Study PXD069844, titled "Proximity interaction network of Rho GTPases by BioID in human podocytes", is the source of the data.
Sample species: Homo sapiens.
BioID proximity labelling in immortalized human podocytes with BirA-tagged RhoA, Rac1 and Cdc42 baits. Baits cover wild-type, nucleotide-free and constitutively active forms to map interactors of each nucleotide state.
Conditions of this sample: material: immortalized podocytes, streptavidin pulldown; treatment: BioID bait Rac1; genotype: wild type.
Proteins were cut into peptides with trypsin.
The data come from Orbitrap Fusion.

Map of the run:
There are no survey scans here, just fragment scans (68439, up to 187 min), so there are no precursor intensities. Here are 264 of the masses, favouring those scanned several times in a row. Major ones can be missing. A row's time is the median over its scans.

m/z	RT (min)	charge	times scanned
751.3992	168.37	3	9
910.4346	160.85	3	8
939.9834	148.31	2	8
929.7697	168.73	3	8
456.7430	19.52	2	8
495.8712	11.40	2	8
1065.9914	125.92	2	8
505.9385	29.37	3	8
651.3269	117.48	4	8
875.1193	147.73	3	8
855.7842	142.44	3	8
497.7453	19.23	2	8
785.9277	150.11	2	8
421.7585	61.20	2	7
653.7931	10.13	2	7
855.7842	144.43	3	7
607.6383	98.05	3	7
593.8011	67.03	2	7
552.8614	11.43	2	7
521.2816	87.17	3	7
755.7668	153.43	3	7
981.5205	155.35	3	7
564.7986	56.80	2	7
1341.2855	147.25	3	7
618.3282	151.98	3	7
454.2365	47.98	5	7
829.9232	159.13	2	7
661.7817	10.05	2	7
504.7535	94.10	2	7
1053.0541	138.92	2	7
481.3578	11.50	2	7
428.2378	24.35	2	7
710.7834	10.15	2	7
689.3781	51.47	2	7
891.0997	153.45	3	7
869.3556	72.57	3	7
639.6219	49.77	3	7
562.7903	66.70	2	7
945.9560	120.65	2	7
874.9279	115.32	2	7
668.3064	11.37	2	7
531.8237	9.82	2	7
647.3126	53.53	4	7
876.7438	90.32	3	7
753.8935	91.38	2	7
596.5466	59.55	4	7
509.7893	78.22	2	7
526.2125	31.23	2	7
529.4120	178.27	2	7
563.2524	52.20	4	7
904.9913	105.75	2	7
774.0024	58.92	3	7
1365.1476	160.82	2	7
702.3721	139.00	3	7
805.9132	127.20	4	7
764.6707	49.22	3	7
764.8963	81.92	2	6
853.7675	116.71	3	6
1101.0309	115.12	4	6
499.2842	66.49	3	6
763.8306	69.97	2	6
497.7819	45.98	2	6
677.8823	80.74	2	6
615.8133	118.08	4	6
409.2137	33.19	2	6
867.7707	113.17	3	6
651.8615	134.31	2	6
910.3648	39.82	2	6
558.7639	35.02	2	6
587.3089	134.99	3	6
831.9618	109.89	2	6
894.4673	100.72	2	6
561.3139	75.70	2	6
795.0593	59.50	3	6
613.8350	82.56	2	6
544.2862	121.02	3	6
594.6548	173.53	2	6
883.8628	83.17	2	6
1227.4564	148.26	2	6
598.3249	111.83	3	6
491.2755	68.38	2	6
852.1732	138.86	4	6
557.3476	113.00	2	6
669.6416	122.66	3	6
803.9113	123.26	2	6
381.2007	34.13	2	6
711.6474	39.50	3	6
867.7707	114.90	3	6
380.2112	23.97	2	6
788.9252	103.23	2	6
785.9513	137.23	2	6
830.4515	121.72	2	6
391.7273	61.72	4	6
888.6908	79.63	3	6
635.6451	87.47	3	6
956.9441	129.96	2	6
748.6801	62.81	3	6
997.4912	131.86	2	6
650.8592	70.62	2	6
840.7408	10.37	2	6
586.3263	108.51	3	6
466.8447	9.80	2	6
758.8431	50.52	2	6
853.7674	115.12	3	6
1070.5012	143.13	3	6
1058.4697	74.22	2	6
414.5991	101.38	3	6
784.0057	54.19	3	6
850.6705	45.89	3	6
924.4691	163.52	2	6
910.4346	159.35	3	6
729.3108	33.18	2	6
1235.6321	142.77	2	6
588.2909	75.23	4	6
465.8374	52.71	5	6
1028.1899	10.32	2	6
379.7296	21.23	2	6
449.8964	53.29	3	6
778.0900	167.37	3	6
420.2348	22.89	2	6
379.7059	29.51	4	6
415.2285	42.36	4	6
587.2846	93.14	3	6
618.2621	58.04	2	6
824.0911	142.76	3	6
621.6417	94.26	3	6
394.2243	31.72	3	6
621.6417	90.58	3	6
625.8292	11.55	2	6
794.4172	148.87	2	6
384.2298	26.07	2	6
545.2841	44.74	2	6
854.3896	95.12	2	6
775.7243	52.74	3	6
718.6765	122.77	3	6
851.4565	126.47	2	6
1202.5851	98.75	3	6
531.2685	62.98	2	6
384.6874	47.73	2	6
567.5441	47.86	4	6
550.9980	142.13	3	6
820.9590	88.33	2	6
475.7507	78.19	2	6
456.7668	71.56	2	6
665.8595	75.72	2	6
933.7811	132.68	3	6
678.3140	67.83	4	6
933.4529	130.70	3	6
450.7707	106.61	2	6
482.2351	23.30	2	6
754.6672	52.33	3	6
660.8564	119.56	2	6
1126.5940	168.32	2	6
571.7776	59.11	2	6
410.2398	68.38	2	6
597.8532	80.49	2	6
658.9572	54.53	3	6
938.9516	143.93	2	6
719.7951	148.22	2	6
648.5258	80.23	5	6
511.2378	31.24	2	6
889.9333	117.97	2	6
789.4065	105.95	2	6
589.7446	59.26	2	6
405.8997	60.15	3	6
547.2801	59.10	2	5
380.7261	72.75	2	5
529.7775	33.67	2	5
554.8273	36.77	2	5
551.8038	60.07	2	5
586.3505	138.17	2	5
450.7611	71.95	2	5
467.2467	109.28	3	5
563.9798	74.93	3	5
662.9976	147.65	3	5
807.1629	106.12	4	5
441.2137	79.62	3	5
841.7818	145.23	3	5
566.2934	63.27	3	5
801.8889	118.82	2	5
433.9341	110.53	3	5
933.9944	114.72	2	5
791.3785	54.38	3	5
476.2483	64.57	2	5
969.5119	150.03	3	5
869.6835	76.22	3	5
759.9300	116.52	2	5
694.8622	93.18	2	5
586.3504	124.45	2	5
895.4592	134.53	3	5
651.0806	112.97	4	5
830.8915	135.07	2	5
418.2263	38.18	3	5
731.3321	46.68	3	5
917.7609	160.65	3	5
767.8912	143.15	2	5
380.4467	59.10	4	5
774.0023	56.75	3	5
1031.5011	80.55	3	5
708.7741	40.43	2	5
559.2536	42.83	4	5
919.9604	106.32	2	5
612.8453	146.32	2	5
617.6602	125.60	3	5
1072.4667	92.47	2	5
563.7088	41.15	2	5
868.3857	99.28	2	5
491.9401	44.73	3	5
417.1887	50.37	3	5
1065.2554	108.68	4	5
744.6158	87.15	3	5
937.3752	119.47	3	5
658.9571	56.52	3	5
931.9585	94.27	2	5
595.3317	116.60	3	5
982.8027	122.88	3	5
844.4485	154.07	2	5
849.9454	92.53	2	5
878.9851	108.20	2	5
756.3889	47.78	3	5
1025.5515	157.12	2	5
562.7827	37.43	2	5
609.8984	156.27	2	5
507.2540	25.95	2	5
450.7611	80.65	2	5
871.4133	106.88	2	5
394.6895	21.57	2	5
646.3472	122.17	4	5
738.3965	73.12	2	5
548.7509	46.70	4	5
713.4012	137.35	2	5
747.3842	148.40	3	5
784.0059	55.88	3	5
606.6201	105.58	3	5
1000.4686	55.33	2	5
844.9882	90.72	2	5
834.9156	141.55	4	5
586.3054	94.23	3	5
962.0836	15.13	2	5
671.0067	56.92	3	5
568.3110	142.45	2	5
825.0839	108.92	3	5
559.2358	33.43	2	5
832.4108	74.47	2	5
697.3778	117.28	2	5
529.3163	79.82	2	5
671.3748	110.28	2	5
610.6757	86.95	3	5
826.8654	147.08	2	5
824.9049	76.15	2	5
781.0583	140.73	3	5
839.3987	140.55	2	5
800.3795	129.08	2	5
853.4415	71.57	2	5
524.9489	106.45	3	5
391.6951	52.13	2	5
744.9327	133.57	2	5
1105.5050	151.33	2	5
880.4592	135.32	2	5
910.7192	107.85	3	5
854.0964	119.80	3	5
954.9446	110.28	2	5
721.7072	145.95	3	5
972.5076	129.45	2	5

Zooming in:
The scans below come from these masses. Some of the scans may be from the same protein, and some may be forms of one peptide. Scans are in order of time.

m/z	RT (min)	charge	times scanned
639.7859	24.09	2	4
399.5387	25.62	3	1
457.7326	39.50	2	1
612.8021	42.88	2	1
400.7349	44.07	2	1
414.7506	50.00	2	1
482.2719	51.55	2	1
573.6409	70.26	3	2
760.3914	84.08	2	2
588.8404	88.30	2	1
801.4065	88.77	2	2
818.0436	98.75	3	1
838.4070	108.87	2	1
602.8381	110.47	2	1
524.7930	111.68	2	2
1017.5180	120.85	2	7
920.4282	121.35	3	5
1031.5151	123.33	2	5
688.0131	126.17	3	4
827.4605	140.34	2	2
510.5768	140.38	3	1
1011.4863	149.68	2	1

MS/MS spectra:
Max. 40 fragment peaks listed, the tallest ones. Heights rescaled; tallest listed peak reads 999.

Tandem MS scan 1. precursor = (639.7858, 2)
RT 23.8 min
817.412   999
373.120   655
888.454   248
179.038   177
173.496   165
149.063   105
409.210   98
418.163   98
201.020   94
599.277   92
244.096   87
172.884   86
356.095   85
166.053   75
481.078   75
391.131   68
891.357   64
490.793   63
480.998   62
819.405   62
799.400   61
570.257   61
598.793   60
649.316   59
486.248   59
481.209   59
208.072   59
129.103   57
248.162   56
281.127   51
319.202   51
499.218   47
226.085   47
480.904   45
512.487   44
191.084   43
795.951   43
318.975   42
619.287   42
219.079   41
Annotated peaks: 248.162 y2, 319.202 y3, 649.316 y6, 817.412 y8, 409.210 y8^2+, 888.454 y9, 244.096 b2, 391.131 b3, 129.103 y1-H2O, 799.400 y8-H2O, 226.085 b2-H2O, 373.120 b3-H2O, 499.218 internal PANSE, 570.257 internal PANSEA
Rank 1: ENM[+15.9949]APANSEATK
Estimated confidence: 99%

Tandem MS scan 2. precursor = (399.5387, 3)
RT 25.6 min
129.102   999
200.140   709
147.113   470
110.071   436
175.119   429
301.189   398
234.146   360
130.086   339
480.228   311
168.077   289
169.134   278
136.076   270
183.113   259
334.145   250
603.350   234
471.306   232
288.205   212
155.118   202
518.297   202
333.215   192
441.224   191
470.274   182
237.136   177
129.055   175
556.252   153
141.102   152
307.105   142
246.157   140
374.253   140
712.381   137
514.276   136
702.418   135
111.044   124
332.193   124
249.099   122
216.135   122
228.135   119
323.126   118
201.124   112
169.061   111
Annotated peaks: 147.113 y1, 234.146 y2, 333.215 y3, 470.274 y4, 712.381 y6, 228.135 b2, 129.102 y1-H2O, 130.086 y1-NH3, 216.135 y2-H2O, 200.140 a2, 110.071 imm(H)
Rank 1: NLEGANQHVSK
Estimated confidence: 99%

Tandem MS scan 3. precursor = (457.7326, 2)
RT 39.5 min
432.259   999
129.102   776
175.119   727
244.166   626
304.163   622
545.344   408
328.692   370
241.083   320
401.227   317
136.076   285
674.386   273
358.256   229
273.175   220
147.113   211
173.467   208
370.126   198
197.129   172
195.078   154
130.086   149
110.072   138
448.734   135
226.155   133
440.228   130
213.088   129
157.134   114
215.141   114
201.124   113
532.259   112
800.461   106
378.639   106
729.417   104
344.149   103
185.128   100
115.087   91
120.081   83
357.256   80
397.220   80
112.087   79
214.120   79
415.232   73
Annotated peaks: 175.119 y1, 304.163 y2, 432.259 y3, 545.344 y4, 273.175 y4^2+, 674.386 y5, 241.083 b2, 370.126 b3, 415.232 y3-NH3, 328.692 y5-H2O^2+, 213.088 a2, 448.734 prec-H2O^2+, 112.087 imm(R-NH3)
Rank 1: [-17.0265]-QEELKER
Estimated confidence: 85%

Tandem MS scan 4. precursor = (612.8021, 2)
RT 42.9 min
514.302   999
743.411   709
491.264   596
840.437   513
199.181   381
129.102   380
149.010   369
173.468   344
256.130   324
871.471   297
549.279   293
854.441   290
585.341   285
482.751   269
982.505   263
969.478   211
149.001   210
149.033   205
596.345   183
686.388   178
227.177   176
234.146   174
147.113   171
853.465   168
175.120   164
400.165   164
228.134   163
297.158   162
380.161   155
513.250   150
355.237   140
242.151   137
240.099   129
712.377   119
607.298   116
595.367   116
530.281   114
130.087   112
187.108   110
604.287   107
Against scan 2, this peptide measures about 28.00 Da heavier. Shared peaks include that scan's y1, y2 and y6. Moved by the same mass: that scan's b2 to 256.130.
Annotated peaks: 147.113 y1, 234.146 y2, 712.377 y6, 840.437 y8, 969.478 y9, 256.130 b2, 129.102 y1-H2O, 130.087 y1-NH3, 228.134 a2, 604.287 prec-NH3^2+
Rank 1: [+27.9949]-NLEGANQHVSK
Estimated confidence: 85%

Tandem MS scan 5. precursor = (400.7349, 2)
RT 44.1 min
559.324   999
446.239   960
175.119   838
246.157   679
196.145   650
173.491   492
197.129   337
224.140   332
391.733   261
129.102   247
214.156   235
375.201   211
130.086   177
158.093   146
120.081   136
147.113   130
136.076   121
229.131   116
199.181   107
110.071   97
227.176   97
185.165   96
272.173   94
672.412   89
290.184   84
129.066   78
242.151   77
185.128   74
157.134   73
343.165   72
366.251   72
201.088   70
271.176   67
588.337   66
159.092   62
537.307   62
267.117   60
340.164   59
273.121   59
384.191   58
Annotated peaks: 175.119 y1, 246.157 y2, 375.201 y3, 446.239 y4, 559.324 y5, 672.412 y6, 242.151 b2, 158.093 y1-NH3, 229.131 y2-NH3, 224.140 b2-H2O, 537.307 b5-H2O, 214.156 a2, 391.733 prec-H2O^2+, 157.134 internal IA-CO, 185.128 internal IA, 199.181 internal LI-CO, 201.088 internal AE, 227.176 internal LI
Rank 1: QLIAEAR
Estimated confidence: 99%

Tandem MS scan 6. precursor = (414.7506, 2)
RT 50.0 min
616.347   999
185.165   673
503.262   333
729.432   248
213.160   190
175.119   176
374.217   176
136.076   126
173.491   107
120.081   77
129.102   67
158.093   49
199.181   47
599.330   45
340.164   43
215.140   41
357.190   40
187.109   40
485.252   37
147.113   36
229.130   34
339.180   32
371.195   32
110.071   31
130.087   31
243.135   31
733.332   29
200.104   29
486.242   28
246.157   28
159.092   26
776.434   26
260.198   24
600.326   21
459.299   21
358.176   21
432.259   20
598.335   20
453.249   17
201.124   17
Annotated peaks: 175.119 y1, 246.157 y2, 374.217 y3, 503.262 y4, 616.347 y5, 729.432 y6, 213.160 b2, 158.093 y1-NH3, 229.130 y2-NH3, 357.190 y3-NH3, 485.252 y4-H2O, 598.335 y5-H2O, 185.165 a2, 200.104 internal QA, 215.140 internal LE-CO, 243.135 internal LE, 371.195 internal LEQ
Rank 1: VLLEQAR
Estimated confidence: 99%

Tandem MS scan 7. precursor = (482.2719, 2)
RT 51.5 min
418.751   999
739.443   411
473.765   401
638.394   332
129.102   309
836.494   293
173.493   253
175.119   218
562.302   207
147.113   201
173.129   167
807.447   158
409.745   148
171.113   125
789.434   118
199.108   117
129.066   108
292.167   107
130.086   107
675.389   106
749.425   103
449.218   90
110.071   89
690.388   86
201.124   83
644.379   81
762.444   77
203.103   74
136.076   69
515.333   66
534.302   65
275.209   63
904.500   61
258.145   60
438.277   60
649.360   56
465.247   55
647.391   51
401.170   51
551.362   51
Annotated peaks: 175.119 y1, 515.333 y4, 644.379 y5, 807.447 y6, 449.218 b3, 562.302 b4, 675.389 b5, 789.434 b6, 647.391 a5, 473.765 prec-NH3^2+, 136.076 imm(Y)
Rank 1: RYELLNR
Estimated confidence: 99%

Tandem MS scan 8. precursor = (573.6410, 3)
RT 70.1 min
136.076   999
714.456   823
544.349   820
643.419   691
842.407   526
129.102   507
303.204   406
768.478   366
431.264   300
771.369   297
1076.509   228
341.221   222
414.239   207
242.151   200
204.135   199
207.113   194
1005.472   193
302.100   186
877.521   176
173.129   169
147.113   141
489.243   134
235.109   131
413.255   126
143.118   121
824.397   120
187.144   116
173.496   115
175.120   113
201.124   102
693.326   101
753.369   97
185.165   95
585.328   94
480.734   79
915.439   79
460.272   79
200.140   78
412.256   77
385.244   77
Annotated peaks: 147.113 y1, 204.135 y2, 303.204 y3, 431.264 y4, 544.349 y5, 643.419 y6, 714.456 y7, 877.521 y8, 200.140 b2, 771.369 b9, 842.407 b10, 1005.472 b11, 1076.509 b12, 129.102 y1-H2O, 413.255 y4-H2O, 414.239 y4-NH3, 824.397 b10-H2O, 207.113 internal AY-CO, 235.109 internal AY, 242.151 internal IQ, 341.221 internal VIQ, 412.256 internal AVIQ, 136.076 imm(Y)
Rank 1: AKGPGGTSDAYAVIQVGK
Estimated confidence: 99%

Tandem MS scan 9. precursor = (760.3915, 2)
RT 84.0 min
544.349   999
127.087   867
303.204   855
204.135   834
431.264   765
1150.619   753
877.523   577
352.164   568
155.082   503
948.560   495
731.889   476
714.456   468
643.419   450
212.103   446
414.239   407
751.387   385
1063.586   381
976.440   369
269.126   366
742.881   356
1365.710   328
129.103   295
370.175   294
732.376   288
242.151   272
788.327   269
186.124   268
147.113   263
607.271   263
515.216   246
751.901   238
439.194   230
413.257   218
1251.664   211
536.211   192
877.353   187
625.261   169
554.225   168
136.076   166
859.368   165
Against scan 8, the neutral mass is about 199.13 Da lighter. Recurring here: scan 8's y1, y2, y3, y4, y5, y6, y7 and y8.
Annotated peaks: 147.113 y1, 204.135 y2, 303.204 y3, 431.264 y4, 544.349 y5, 643.419 y6, 714.456 y7, 877.523 y8, 948.560 y9, 1063.586 y10, 1150.619 y11, 1251.664 y12, 1365.710 y14, 731.889 y15^2+, 155.082 b2, 212.103 b3, 269.126 b4, 370.175 b5, 976.440 b11, 129.103 y1-H2O, 186.124 y2-H2O, 413.257 y4-H2O, 414.239 y4-NH3, 352.164 b5-H2O, 439.194 b6-H2O, 554.225 b7-H2O, 625.261 b8-H2O, 788.327 b9-H2O, 859.368 b10-H2O, 127.087 a2, 751.387 prec-H2O^2+, 242.151 internal IQ, 515.216 internal PGGTSD, 136.076 imm(Y)
Rank 1: GPGGTSDAYAVIQVGK
Estimated confidence: 99%

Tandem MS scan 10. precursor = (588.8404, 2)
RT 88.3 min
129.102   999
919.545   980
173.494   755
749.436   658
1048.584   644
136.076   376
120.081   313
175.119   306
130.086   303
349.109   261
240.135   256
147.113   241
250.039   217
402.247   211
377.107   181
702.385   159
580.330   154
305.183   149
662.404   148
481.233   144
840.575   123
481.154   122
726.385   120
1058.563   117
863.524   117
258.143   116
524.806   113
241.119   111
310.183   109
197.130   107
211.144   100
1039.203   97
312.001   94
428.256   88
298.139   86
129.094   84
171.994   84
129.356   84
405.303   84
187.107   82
Annotated peaks: 175.119 y1, 402.247 y4, 662.404 y6, 749.436 y7, 919.545 y9, 1048.584 y10, 524.806 y10^2+, 258.143 b2, 428.256 b4, 240.135 b2-H2O, 241.119 b2-NH3, 298.139 b3-NH3, 580.330 prec-NH3^2+, 120.081 imm(F)
Rank 1: KEGLSFLGGLR
Estimated confidence: 99%

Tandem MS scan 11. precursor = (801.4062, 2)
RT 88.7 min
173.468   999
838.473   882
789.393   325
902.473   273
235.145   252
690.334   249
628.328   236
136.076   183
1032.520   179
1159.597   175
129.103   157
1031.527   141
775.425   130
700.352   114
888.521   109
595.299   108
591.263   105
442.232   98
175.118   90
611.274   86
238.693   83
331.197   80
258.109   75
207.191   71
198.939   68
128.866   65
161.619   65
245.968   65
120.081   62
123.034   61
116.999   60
Annotated peaks: 175.118 y1, 591.263 y5, 690.334 y6, 789.393 y7, 902.473 y8, 1031.527 y9, 1159.597 y11, 442.232 b4, 258.109 internal EGA
Rank 1: ALQEGAEIVVC[+58.0055]TPGR as its M+1 isotope
Estimated confidence: 99%

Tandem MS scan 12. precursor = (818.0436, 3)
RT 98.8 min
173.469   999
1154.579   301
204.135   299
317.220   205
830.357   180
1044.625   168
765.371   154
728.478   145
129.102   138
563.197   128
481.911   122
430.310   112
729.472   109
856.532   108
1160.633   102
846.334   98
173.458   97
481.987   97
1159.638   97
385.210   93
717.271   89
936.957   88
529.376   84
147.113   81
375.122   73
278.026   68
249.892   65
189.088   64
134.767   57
Annotated peaks: 147.113 y1, 204.135 y2, 317.220 y3, 529.376 y5, 856.532 y8, 1159.638 y11, 189.088 b2, 563.197 b6, 717.271 b8, 830.357 b9, 129.102 y1-H2O, 936.957 y18-NH3^2+, 1160.633 y11 13C
Rank 1: TSGSDDPGIC[+58.0055]SNTDSTQAQVLLGK
Estimated confidence: 99%

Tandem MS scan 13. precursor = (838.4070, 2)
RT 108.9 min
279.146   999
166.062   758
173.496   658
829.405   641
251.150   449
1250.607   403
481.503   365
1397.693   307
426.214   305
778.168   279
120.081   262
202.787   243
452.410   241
Annotated peaks: 1250.607 y12, 166.062 b1, 279.146 b2, 426.214 b3, 251.150 a2, 829.405 prec-H2O^2+, 120.081 imm(F)
Rank 1: [+27.9949]-HLFSSTENLAAGSWK
Estimated confidence: 40%

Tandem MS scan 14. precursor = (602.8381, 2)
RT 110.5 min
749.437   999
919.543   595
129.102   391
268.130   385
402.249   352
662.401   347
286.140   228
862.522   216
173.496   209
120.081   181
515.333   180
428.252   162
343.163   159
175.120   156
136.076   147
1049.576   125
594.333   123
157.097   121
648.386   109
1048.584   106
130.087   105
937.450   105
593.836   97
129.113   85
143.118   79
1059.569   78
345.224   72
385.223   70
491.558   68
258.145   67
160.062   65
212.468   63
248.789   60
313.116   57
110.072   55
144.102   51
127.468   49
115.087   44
Compared with scan 10, this peptide measures about 28.00 Da heavier. Recurring here: scan 10's y1, y4, y6, y7, y9 and y10. Moved by the same mass: scan 10's b2 to 286.140.
Annotated peaks: 175.120 y1, 345.224 y3, 402.249 y4, 515.333 y5, 662.401 y6, 749.437 y7, 862.522 y8, 919.543 y9, 1048.584 y10, 157.097 b1, 286.140 b2, 343.163 b3, 385.223 y4-NH3, 268.130 b2-H2O, 129.102 a1, 258.145 a2, 593.836 prec-H2O^2+, 594.333 prec-NH3^2+, 120.081 imm(F), 129.113 imm(R)
Rank 1: [+27.9949]-KEGLSFLGGLR
Estimated confidence: 85%

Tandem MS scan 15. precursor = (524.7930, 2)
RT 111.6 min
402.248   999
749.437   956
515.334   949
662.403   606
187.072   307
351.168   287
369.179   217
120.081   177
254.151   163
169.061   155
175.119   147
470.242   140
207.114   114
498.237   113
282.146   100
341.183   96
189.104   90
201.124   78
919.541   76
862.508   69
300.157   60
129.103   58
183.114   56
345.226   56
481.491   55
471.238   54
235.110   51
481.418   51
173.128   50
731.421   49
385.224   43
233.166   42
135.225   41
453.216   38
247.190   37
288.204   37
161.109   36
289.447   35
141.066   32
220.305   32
Compared with scan 10, this peptide measures about 128.09 Da lighter. The peaks in common include that scan's y1, y4, y6, y7 and y9. Shifted by that mass: scan 10's b4 to 300.157 (b3 here).
Annotated peaks: 175.119 y1, 288.204 y2, 345.226 y3, 402.248 y4, 515.334 y5, 662.403 y6, 749.437 y7, 862.508 y8, 919.541 y9, 187.072 b2, 300.157 b3, 385.224 y4-NH3, 731.421 y7-H2O, 169.061 b2-H2O, 282.146 b3-H2O, 369.179 b4-H2O, 173.128 internal LS-CO, 183.114 internal LS-H2O, 201.124 internal LS, 207.114 internal SF-CO, 235.110 internal SF, 120.081 imm(F)
Rank 1: EGLSFLGGLR
Estimated confidence: 99%

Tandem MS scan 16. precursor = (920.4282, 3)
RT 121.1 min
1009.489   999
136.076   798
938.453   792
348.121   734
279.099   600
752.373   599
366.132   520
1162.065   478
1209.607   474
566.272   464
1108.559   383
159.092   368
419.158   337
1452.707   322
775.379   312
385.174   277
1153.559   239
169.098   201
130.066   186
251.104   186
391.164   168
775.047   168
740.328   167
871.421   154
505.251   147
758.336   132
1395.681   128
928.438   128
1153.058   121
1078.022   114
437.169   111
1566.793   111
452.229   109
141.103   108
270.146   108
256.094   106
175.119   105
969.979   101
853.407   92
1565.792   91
Annotated peaks: 175.119 y1, 452.229 y3, 566.272 y4, 752.373 y5, 938.453 y6, 1009.489 y7, 505.251 y7^2+, 1108.559 y8, 1209.607 y9, 1395.681 y10, 1452.707 y11, 1565.792 y12, 969.979 y17^2+, 1078.022 y19^2+, 1162.065 y21^2+, 279.099 b2, 366.132 b3, 437.169 b4, 1153.058 y21-H2O^2+, 1153.559 y21-NH3^2+, 348.121 b3-H2O, 419.158 b4-H2O, 251.104 a2, 141.103 internal AP-CO, 169.098 internal AP, 270.146 internal PAT, 385.174 internal PATD, 136.076 imm(Y), 159.092 imm(W), 1566.793 y12 13C
Rank 1: YDSAPATDGSGTALGWTVAWK[+58.0055]NNYR
Estimated confidence: 75%

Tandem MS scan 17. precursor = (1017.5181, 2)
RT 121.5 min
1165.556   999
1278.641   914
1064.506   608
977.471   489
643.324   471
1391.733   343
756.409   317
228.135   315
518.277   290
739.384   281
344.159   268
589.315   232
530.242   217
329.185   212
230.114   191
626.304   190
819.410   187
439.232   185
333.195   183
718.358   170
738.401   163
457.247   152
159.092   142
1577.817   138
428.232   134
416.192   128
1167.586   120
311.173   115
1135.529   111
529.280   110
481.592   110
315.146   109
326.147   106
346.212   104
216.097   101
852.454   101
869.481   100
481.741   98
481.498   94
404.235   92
Annotated peaks: 333.195 y2, 404.235 y3, 518.277 y4, 589.315 y5, 718.358 y6, 819.410 y7, 977.471 y9, 1064.506 y10, 1165.556 y11, 1278.641 y12, 1391.733 y13, 1577.817 y14, 228.135 b2, 329.185 b3, 457.247 b4, 643.324 b5, 756.409 b6, 311.173 b3-H2O, 439.232 b4-H2O, 626.304 b5-NH3, 738.401 b6-H2O, 739.384 b6-NH3, 216.097 internal NT, 230.114 internal TQ, 315.146 internal QW, 326.147 internal NTQ-H2O, 344.159 internal NTQ, 428.232 internal QWL, 529.280 internal TQWL, 530.242 internal NTQW, 159.092 imm(W)
Rank 1: INTQWLLTSGTTEANAWK
Estimated confidence: 99%

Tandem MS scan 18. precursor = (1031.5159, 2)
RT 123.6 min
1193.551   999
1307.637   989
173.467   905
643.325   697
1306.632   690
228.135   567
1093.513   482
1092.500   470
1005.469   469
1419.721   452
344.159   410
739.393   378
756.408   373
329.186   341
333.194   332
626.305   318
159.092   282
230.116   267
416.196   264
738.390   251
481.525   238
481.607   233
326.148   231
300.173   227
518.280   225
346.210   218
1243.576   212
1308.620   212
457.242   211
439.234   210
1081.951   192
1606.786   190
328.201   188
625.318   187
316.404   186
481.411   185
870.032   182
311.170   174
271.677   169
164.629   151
Annotated peaks: 333.194 y2, 518.280 y4, 1005.469 y9, 1092.500 y10, 1193.551 y11, 1306.632 y12, 1419.721 y13, 228.135 b2, 329.186 b3, 457.242 b4, 643.325 b5, 756.408 b6, 311.170 b3-H2O, 439.234 b4-H2O, 625.318 b5-H2O, 626.305 b5-NH3, 738.390 b6-H2O, 230.116 internal TQ, 300.173 internal WL, 326.148 internal NTQ-H2O, 344.159 internal NTQ, 416.196 internal TQW, 159.092 imm(W), 1093.513 y10 13C, 1307.637 y12 13C
Rank 1: INTQWLLTSGT[+27.9949]TEANAWK
Estimated confidence: 40%
Lower-ranked matches: INTQWLLTSGTT[+27.9949]EANAWK (40%)
The doubt is over which residue is modified.

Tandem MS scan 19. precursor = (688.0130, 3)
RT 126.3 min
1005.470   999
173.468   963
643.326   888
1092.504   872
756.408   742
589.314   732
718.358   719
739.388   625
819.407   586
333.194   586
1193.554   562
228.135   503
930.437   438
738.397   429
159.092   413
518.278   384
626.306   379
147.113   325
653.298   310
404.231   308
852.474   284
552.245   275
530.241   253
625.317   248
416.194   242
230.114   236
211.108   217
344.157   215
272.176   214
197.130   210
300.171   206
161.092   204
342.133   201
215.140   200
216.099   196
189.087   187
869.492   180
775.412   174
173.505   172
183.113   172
Compared with scan 17, the neutral mass is about 28.00 Da heavier. The peaks in common include that scan's b5, b6, y2, y3, y4, y5, y6 and y7. Shifted by that mass: scan 17's y9 to 1005.470, y10 to 1092.504, y11 to 1193.554.
Annotated peaks: 147.113 y1, 333.194 y2, 404.231 y3, 518.278 y4, 589.314 y5, 718.358 y6, 819.407 y7, 1005.470 y9, 1092.504 y10, 1193.554 y11, 228.135 b2, 643.326 b5, 756.408 b6, 869.492 b7, 930.437 y8-H2O, 211.108 b2-NH3, 625.317 b5-H2O, 626.306 b5-NH3, 738.397 b6-H2O, 739.388 b6-NH3, 852.474 b7-NH3, 161.092 internal TS-CO, 189.087 internal TS, 197.130 internal LT-H2O, 215.140 internal LT, 216.099 internal NT, 230.114 internal TQ, 272.176 internal WL-CO, 300.171 internal WL, 344.157 internal NTQ, 416.194 internal TQW, 530.241 internal NTQW, 159.092 imm(W)
Rank 1: INTQWLLTSGT[+27.9949]TEANAWK
Estimated confidence: 85%

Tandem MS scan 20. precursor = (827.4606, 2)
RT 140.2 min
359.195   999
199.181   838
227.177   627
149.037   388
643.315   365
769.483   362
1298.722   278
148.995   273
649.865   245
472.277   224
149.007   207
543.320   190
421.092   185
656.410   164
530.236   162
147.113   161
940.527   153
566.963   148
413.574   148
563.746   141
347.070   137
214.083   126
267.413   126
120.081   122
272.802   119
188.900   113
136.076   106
Annotated peaks: 147.113 y1, 359.195 y3, 472.277 y4, 543.320 y5, 656.410 y6, 769.483 y7, 1298.722 y12, 649.865 y12^2+, 227.177 b2, 199.181 a2, 643.315 internal PSDMVL
Rank 1: LLEPSDMVLLAIPDK
Estimated confidence: 99%

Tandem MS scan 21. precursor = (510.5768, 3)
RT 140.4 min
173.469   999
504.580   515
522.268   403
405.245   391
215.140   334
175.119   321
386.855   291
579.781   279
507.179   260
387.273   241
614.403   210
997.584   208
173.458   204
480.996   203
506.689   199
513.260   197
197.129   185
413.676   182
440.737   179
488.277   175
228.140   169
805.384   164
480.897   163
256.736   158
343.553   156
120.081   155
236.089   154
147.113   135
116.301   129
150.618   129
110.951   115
Annotated peaks: 175.119 y1, 387.273 y3, 614.403 y5, 440.737 y7^2+, 522.268 y8^2+, 579.781 y9^2+, 386.855 y9^3+, 513.260 y8-H2O^2+, 215.140 a2, 504.580 prec-H2O^3+
Rank 1: ELEDYIDNLLVR + a calcium ion in place of two protons (+37.947 Da) (site open)
Estimated confidence: 90%

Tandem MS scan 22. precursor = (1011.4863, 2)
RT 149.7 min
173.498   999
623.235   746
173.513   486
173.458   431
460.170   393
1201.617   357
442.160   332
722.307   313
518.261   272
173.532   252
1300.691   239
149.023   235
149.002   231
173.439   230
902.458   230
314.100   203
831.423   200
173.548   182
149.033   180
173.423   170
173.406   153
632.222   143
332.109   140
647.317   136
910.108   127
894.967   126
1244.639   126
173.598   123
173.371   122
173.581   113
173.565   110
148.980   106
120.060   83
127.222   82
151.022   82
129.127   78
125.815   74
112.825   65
Annotated peaks: 518.261 y4, 647.317 y5, 831.423 y7, 902.458 y8, 1201.617 y11, 1300.691 y12, 332.109 b3, 460.170 b4, 623.235 b5, 722.307 b6, 314.100 b3-H2O, 442.160 b4-H2O
Rank 1: [+27.9949]-DTSQYVVGELAALENEQK
Estimated confidence: 35%

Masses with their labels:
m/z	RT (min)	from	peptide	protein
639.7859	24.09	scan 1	ENM[+15.9949]APANSEATK	RAB11FIP1
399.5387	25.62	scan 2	NLEGANQHVSK	DDX42
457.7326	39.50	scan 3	[-17.0265]-QEELKER	EHBP1
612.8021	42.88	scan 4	[+27.9949]-NLEGANQHVSK	DDX42
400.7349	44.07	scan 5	QLIAEAR	EHBP1
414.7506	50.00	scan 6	VLLEQAR	EHBP1
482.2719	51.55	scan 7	RYELLNR	EHBP1
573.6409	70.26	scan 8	AKGPGGTSDAYAVIQVGK	RAB11FIP1
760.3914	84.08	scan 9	GPGGTSDAYAVIQVGK	RAB11FIP1
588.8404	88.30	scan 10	KEGLSFLGGLR	RAB11FIP1
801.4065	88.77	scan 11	ALQEGAEIVVC[+58.0055]TPGR as its M+1 isotope	DDX42
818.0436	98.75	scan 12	TSGSDDPGIC[+58.0055]SNTDSTQAQVLLGK	EHBP1
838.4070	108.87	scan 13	[+27.9949]-HLFSSTENLAAGSWK (only a guess)	RAB11FIP1, if the peptide is right
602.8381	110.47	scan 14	[+27.9949]-KEGLSFLGGLR	RAB11FIP1
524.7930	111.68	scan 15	EGLSFLGGLR	RAB11FIP1
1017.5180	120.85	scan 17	INTQWLLTSGTTEANAWK	Streptavidin (P22629) of Streptomyces avidinii, a contaminant
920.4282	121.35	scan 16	YDSAPATDGSGTALGWTVAWK[+58.0055]NNYR (uncertain)	Streptavidin (P22629) of Streptomyces avidinii, a contaminant, if the peptide is right
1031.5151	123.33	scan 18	INTQWLLTSGT[+27.9949]TEANAWK (site uncertain)	Streptavidin (P22629) of Streptomyces avidinii, a contaminant
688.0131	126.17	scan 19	INTQWLLTSGT[+27.9949]TEANAWK	Streptavidin (P22629) of Streptomyces avidinii, a contaminant
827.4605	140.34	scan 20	LLEPSDMVLLAIPDK	EHBP1
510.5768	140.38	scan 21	ELEDYIDNLLVR, carrying a calcium ion in place of two protons (+37.947 Da) at an undetermined site	RAB11FIP1 (or a close relative)
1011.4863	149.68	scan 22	[+27.9949]-DTSQYVVGELAALENEQK (only a guess)	EHBP1, if the peptide is right

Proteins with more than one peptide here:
- Scans 1, 8, 9, 10, 14, 15 and 21: 6 peptides of Rab11 family-interacting protein 1 (RAB11FIP1, Q6WKZ4). These scans cover residues 32-49, 296-306, 410-421 and 1250-1261 of its 1283 residues. 1 of the peptides could also come from a close relative. Scan 13 may belong here too.
- Scans 2, 4 and 11: 2 peptides of ATP-dependent RNA helicase DDX42 (DDX42, Q86XP3). These scans cover residues 372-386 and 616-626 of its 938 residues.
- Scans 3, 5, 6, 7, 12 and 20: 6 peptides of EH domain-binding protein 1 (EHBP1, Q8NDI1). These scans cover residues 519-533, 663-686, 814-820, 823-829, 871-877 and 1148-1154 of its 1231 residues. Scan 22 may belong here too.